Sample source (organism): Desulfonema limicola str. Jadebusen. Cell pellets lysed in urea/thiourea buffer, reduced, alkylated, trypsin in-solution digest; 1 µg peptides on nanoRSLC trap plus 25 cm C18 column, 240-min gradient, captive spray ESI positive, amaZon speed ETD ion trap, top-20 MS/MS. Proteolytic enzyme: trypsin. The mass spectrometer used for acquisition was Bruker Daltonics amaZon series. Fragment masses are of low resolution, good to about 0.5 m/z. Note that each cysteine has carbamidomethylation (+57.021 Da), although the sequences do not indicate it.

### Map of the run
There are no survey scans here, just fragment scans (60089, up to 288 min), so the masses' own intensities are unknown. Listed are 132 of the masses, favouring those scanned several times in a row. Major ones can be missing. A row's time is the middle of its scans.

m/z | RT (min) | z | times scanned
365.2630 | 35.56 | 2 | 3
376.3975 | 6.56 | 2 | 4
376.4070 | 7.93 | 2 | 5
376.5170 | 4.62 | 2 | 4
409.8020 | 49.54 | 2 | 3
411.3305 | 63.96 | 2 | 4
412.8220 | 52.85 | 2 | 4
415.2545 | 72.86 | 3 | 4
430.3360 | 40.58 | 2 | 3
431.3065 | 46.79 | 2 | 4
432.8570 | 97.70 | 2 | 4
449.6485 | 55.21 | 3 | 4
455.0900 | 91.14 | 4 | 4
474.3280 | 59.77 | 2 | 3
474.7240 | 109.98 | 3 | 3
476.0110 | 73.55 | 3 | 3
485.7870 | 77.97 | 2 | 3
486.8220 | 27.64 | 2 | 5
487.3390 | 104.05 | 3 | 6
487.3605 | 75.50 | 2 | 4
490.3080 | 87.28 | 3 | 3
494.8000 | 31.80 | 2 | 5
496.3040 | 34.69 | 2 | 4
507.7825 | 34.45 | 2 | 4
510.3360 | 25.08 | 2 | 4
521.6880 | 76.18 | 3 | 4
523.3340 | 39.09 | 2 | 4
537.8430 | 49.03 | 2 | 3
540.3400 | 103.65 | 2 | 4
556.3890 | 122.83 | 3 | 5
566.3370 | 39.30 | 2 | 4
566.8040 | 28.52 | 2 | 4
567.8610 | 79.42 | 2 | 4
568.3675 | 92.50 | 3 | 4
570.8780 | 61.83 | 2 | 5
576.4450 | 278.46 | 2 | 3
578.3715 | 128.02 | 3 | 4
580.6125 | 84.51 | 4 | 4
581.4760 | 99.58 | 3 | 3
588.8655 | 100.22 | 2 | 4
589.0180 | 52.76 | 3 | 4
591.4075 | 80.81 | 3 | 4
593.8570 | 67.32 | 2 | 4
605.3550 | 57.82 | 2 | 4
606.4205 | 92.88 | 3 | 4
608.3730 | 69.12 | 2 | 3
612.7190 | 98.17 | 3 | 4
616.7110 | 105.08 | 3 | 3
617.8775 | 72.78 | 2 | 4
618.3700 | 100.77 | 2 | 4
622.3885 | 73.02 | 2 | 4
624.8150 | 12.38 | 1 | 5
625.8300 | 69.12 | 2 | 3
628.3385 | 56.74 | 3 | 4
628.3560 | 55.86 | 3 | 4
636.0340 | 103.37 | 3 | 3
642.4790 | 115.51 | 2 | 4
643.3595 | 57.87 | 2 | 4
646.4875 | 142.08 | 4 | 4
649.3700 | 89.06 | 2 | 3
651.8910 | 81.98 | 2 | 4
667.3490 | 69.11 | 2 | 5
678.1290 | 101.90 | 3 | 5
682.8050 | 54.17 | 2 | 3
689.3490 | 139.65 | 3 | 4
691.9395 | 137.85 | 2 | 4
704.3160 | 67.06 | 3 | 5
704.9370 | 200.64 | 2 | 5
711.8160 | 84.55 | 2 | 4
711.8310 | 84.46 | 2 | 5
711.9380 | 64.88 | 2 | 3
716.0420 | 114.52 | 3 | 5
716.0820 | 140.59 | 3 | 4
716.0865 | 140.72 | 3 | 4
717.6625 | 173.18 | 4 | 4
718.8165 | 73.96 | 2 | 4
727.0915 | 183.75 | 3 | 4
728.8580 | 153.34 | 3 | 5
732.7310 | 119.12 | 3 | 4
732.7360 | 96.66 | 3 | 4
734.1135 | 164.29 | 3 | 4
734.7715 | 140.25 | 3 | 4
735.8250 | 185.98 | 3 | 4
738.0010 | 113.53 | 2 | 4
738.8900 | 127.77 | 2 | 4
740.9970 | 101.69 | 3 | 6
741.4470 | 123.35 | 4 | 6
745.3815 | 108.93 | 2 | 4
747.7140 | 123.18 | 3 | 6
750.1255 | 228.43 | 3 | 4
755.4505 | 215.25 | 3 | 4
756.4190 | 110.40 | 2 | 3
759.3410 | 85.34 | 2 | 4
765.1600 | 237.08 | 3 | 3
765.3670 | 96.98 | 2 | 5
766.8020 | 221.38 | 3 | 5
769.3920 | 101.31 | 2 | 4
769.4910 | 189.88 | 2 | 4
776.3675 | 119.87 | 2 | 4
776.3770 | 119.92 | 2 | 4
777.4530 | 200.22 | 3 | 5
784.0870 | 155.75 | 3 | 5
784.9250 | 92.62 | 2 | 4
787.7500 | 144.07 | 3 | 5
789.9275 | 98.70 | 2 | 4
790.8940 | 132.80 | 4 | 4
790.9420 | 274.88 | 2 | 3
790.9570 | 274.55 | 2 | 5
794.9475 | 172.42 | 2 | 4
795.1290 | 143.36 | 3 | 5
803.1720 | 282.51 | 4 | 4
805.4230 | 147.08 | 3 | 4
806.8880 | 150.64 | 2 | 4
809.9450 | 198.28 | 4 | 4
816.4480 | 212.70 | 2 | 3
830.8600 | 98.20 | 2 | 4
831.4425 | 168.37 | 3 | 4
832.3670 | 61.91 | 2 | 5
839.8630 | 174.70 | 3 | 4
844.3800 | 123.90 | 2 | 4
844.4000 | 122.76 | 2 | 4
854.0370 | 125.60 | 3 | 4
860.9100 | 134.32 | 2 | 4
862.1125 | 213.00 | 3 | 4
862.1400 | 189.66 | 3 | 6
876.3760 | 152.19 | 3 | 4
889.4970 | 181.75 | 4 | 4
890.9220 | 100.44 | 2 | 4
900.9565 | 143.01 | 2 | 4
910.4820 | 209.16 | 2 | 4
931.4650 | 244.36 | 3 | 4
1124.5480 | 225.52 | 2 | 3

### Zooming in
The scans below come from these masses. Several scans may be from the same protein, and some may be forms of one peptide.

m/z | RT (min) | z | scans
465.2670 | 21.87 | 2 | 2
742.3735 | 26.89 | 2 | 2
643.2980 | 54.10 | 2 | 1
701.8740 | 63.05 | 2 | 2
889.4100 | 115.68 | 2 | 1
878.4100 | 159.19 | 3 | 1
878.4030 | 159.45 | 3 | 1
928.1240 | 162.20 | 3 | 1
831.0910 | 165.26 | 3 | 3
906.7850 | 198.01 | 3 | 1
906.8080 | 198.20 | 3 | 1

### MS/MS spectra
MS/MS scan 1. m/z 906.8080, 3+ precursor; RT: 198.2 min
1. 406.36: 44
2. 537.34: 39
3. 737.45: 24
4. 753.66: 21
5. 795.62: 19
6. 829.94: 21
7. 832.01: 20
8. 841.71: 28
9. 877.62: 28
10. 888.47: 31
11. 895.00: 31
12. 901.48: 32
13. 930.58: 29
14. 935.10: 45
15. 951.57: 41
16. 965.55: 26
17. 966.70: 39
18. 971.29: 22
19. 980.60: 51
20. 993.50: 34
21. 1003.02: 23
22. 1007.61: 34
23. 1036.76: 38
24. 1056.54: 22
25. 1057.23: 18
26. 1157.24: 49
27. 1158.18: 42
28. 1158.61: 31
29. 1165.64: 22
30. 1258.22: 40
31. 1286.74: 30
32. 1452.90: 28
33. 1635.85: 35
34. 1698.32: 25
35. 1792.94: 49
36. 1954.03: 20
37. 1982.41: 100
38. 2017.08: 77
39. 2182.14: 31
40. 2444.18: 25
Peptide candidates:
1. VLVENFDIKPIGEVEADIEAMMAGK, 0.99
From: Hydroxylamine reductase (hcp, A0A975GIJ6)
Annotation:
* 406.36 = y4
* 537.34 = y5
* 737.45 = y7
* 965.55 = y9
* 1036.76 = y10
* 1165.64 = y11
* 895.00 = y17²⁺
* 951.57 = y18²⁺
* 2017.08 = y19
* 930.58 = b8
* 841.71 = b15²⁺
* 877.62 = b16²⁺
* 935.10 = b17²⁺
* 1056.54 = b19²⁺
* 2182.14 = b20
* 1157.24 = b21²⁺
* 2444.18 = b22
* 1258.22 = b23²⁺
* 1286.74 = b24²⁺
* 1954.03 = a18

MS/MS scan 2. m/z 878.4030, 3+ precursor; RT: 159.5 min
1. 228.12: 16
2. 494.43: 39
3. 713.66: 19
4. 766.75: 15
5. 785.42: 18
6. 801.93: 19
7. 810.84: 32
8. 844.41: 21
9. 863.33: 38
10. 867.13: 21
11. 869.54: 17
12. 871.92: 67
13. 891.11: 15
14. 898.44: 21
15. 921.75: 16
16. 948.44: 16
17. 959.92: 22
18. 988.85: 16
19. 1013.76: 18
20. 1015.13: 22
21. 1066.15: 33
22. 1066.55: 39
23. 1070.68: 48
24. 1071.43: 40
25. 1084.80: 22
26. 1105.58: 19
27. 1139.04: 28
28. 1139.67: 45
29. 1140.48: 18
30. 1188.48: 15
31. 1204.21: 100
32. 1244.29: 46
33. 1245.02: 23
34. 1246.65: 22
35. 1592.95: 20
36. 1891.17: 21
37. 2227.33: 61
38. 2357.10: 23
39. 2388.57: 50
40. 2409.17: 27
Peptide candidates:
1. NIEFTPHPESFSYACDMISFIK, 0.90
From: Methylenetetrahydrofolate reductase (metF, A0A975GJ03)
Annotation:
* 494.43 = y4
* 1013.76 = y8
* 1084.80 = y9
* 1015.13 = y17²⁺
* 1139.04 = y19²⁺
* 228.12 = b2
* 810.84 = b14²⁺
* 891.11 = b15²⁺
* 948.44 = b16²⁺
* 1070.68 = b18²⁺
* 2227.33 = b19
* 1244.29 = b21²⁺
* 766.75 = b13-H2O²⁺
* 801.93 = b14-H2O²⁺
* 2357.10 = b20-NH3
* 1592.95 = a14

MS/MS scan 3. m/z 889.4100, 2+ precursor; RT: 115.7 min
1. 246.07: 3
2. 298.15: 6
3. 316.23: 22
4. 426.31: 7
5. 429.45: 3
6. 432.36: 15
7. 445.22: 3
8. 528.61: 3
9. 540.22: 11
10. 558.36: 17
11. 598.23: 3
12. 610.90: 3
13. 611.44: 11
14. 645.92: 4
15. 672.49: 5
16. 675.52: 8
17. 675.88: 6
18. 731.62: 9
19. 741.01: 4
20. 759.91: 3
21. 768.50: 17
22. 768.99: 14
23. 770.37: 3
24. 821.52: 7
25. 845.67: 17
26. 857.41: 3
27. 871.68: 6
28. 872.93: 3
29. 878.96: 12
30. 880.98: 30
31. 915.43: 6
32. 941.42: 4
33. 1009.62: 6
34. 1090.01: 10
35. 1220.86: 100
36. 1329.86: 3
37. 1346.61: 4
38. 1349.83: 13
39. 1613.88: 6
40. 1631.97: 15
Peptide candidates:
1. EIGEEPDYNSVIDAVK, 0.99
From: Thiol peroxidase (tpx, A0A975B6W3)
Annotation:
* 432.36 = y4
* 731.62 = y7
* 845.67 = y8
* 1220.86 = y11
* 610.90 = y11²⁺
* 1349.83 = y12
* 675.52 = y12²⁺
* 768.50 = y14²⁺
* 429.45 = b4
* 558.36 = b5
* 770.37 = b7
* 1346.61 = b12
* 1631.97 = b15
* 528.61 = y5-NH3
* 540.22 = b5-H2O
* 915.43 = b8-H2O
* 1329.86 = b12-NH3
* 1613.88 = b15-H2O

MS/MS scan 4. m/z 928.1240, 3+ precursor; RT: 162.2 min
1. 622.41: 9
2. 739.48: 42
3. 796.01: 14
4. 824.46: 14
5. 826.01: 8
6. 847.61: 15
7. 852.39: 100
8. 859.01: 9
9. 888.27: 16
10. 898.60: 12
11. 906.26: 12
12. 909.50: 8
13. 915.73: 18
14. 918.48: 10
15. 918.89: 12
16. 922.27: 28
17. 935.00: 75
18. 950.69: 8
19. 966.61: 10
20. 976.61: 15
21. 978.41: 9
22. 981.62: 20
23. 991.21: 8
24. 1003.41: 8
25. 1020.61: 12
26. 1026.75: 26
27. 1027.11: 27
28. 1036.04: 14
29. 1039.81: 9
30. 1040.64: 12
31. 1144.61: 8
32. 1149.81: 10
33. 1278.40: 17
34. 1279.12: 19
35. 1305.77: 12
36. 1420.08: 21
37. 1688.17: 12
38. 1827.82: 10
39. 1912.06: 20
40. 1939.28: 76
Peptide candidates:
1. NLPTAAYIAGYGLGPDEITQALDKYK, 0.90
From: Methylenetetrahydrofolate reductase (metF, A0A975GJ03)
Annotation:
* 966.61 = y8
* 739.48 = y13²⁺
* 796.01 = y14²⁺
* 824.46 = y15²⁺
* 906.26 = y16²⁺
* 1939.28 = y18
* 1026.75 = y19²⁺
* 1278.40 = y24²⁺
* 915.73 = b9
* 1305.77 = b13
* 852.39 = b17²⁺
* 847.61 = y7-H2O
* 898.60 = b9-NH3
* 950.69 = b19-H2O²⁺
* 922.27 = p-H2O³⁺

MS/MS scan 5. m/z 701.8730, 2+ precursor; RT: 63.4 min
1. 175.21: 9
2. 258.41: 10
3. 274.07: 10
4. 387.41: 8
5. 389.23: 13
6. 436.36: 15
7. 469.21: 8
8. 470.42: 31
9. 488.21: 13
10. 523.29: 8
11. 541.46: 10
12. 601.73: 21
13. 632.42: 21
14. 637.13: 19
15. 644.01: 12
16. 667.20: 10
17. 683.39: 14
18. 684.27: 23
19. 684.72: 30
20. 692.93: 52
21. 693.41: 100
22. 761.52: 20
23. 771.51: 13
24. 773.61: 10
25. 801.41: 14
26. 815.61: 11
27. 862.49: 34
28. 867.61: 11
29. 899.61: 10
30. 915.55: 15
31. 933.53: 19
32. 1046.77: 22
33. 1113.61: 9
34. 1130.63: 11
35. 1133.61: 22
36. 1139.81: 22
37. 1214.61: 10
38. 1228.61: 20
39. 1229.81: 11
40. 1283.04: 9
Peptide candidates:
1. TVGVLATENEDVR, 0.99
From: Hydroxylamine reductase (hcp, A0A975GIJ6)
Annotation:
* 175.21 = y1
* 389.23 = y3
* 632.42 = y5
* 761.52 = y6
* 862.49 = y7
* 933.53 = y8
* 470.42 = b5
* 541.46 = b6
* 771.51 = b8
* 1228.61 = b12
* 915.55 = y8-H2O
* 867.61 = b9-H2O
* 692.93 = p-H2O²⁺
* 1229.81 = b12 iso1

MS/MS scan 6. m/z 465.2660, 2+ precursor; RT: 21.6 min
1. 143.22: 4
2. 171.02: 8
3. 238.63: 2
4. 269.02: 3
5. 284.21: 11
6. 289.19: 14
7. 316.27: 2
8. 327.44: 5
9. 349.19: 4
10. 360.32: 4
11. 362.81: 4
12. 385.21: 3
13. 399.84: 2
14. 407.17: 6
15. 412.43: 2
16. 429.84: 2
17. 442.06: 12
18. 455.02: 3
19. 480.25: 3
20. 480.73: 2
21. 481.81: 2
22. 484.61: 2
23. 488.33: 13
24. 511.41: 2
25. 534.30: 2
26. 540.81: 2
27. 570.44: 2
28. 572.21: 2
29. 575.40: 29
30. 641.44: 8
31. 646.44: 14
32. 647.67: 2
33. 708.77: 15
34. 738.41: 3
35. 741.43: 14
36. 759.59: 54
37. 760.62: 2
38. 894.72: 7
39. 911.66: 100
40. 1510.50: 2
Peptide candidates:
1. AVLASQANR, 0.99
From: Large ribosomal subunit protein bL9 (rplI, A0A975GGI1)
Annotation:
* 289.19 = y2
* 360.32 = y3
* 488.33 = y4
* 575.40 = y5
* 646.44 = y6
* 759.59 = y7
* 429.84 = y8²⁺
* 284.21 = b3
* 570.44 = b6
* 641.44 = b7
* 741.43 = y7-H2O
* 738.41 = b8-NH3
* 143.22 = a2
* 327.44 = a4
* 760.62 = y7 iso1

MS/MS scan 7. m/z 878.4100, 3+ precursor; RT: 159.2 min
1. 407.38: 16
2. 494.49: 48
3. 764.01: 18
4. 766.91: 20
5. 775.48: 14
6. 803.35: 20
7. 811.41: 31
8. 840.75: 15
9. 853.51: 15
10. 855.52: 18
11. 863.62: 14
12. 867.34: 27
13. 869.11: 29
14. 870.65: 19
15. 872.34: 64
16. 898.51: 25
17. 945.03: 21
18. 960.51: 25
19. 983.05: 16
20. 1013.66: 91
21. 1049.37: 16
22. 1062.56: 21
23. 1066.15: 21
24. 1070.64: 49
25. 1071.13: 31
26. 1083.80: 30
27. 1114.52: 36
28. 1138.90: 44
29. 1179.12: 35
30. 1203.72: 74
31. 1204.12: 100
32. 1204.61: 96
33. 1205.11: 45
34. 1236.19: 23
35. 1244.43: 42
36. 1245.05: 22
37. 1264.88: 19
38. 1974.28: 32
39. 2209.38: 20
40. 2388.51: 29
The same precursor as scan 2 and at about the same time. The peaks in common include that scan's b18²⁺, b21²⁺, y4, y8 and y19²⁺.
Peptide candidates:
1. NIEFTPHPESFSYACDMISFIK, 0.90
From: Methylenetetrahydrofolate reductase (metF, A0A975GJ03)
Annotation:
* 407.38 = y3
* 494.49 = y4
* 853.51 = y7
* 1013.66 = y8
* 1138.90 = y19²⁺
* 1203.72 = y20²⁺
* 775.48 = b13²⁺
* 1070.64 = b18²⁺
* 1244.43 = b21²⁺
* 872.34 = p-H2O³⁺

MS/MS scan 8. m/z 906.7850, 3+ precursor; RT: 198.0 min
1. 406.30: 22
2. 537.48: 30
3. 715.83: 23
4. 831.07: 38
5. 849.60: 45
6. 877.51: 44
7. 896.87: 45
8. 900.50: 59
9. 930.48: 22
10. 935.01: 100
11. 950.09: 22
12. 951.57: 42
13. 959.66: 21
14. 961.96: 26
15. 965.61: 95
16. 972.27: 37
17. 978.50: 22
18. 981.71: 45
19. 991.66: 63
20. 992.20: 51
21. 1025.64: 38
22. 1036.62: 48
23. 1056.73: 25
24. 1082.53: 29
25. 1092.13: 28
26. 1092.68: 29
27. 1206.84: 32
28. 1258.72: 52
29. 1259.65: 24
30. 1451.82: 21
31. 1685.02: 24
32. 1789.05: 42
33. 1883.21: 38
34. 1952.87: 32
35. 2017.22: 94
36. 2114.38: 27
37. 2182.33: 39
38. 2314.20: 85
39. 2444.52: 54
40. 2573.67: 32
Same precursor as scan 1 and at about the same time. Shared peaks include that scan's b20, b22, y4, y5, y9, y10, y18²⁺ and y19.
Peptide candidates:
1. VLVENFDIKPIGEVEADIEAMMAGK, 0.99
From: Hydroxylamine reductase (hcp, A0A975GIJ6)
Annotation:
* 406.30 = y4
* 537.48 = y5
* 965.61 = y9
* 1036.62 = y10
* 831.07 = y16²⁺
* 1789.05 = y17
* 951.57 = y18²⁺
* 2017.22 = y19
* 930.48 = b8
* 877.51 = b16²⁺
* 935.01 = b17²⁺
* 991.66 = b18²⁺
* 2182.33 = b20
* 2444.52 = b22
* 1082.53 = y20²⁺ or b20-H2O²⁺

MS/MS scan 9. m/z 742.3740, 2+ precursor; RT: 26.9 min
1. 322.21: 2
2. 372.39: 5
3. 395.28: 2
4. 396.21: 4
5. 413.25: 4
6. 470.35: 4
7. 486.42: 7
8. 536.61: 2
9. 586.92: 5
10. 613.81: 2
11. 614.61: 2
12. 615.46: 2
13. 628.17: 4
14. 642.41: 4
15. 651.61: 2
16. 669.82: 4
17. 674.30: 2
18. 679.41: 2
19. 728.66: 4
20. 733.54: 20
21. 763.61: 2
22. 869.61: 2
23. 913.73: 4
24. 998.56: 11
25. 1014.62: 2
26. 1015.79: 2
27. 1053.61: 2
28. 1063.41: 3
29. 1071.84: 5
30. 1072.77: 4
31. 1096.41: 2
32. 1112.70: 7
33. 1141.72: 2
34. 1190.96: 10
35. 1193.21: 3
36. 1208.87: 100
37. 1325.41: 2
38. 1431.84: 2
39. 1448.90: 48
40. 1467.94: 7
Peptide candidates:
1. FQHGTGQLENPQK, 0.99
From: Large ribosomal subunit protein uL29 (rpmC, A0A975B4Z1)
Annotation:
* 372.39 = y3
* 486.42 = y4
* 615.46 = y5
* 728.66 = y6
* 913.73 = y8
* 1071.84 = y10
* 1208.87 = y11
* 413.25 = b3
* 470.35 = b4
* 869.61 = b8
* 998.56 = b9
* 1112.70 = b10
* 1053.61 = y10-H2O
* 1190.96 = y11-H2O
* 395.28 = b3-H2O
* 396.21 = b3-NH3
* 733.54 = p-H2O²⁺
* 1072.77 = y10 iso1

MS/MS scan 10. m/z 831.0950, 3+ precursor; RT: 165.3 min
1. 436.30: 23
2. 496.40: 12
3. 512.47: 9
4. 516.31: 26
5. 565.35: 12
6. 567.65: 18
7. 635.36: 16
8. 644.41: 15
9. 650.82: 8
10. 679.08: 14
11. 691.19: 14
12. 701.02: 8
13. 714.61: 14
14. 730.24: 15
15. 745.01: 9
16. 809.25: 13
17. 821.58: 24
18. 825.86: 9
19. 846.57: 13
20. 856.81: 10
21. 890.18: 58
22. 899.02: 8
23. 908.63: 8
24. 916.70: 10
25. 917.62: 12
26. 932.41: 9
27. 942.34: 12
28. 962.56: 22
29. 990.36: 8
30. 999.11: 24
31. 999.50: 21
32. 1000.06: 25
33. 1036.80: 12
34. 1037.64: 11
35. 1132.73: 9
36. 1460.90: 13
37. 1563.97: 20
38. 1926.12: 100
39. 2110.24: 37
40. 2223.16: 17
Against scan 4, this peptide measures about 291.09 Da lighter. Moved by the same mass, divided by the ion's charge: scan 4's y14²⁺ to 650.82 (y12²⁺ here), y15²⁺ to 679.08 (y13²⁺ here), y24²⁺ to 1132.73 (y22²⁺ here).
Peptide candidates:
1. NLPTAAYIAGYGLGPDEITQALDK, 0.90
From: Methylenetetrahydrofolate reductase (metF, A0A975GJ03)
Annotation:
* 917.62 = y8
* 565.35 = y10²⁺
* 650.82 = y12²⁺
* 679.08 = y13²⁺
* 962.56 = y18²⁺
* 1132.73 = y22²⁺
* 730.24 = b15²⁺
* 908.63 = b18²⁺
* 644.41 = b13-H2O²⁺

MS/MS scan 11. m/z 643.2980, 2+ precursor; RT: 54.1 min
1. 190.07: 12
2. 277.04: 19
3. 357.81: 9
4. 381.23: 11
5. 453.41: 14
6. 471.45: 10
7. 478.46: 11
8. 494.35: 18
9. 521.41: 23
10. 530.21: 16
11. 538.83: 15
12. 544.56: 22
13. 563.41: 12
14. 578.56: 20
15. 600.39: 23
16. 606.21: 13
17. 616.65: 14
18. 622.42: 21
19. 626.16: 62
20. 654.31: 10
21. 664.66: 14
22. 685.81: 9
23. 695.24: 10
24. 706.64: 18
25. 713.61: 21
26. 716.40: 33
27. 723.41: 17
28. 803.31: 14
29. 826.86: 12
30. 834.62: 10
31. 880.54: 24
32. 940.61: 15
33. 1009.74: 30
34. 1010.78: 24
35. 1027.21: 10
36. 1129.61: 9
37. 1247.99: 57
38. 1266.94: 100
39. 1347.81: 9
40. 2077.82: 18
Peptide candidates:
1. YLEDTTSESLK, 0.90
From: DUF4197 (dnl_12710, A0A975B594)
Annotation:
* 563.41 = y5
* 664.66 = y6
* 880.54 = y8
* 1009.74 = y9
* 277.04 = b2
* 521.41 = b4
* 622.42 = b5
* 723.41 = b6
* 1010.78 = y9 iso1

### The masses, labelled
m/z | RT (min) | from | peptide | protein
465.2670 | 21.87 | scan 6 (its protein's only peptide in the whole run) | AVLASQANR | rplI (rests on one peptide)
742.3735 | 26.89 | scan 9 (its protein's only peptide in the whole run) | FQHGTGQLENPQK | rpmC (rests on one peptide)
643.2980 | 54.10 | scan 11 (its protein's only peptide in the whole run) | YLEDTTSESLK | DUF4197 (A0A975B594) (rests on one peptide)
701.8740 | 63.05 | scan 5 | TVGVLATENEDVR | hcp
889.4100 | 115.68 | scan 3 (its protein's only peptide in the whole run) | EIGEEPDYNSVIDAVK | tpx (rests on one peptide)
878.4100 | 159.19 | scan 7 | NIEFTPHPESFSYACDMISFIK | metF
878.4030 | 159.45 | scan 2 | NIEFTPHPESFSYACDMISFIK | metF
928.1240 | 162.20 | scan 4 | NLPTAAYIAGYGLGPDEITQALDKYK | metF
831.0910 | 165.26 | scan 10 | NLPTAAYIAGYGLGPDEITQALDK | metF
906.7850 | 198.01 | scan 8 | VLVENFDIKPIGEVEADIEAMMAGK | hcp
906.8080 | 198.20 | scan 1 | VLVENFDIKPIGEVEADIEAMMAGK | hcp

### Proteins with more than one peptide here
- Scans 1, 5 and 8: 2 peptides of Hydroxylamine reductase (hcp, A0A975GIJ6). These scans cover residues 127-139 and 523-547 of its 547 residues.
- Scans 2, 4, 7 and 10: 3 peptides of Methylenetetrahydrofolate reductase (metF, A0A975GJ03). These scans cover residues 72-97 and 114-135 of its 292 residues.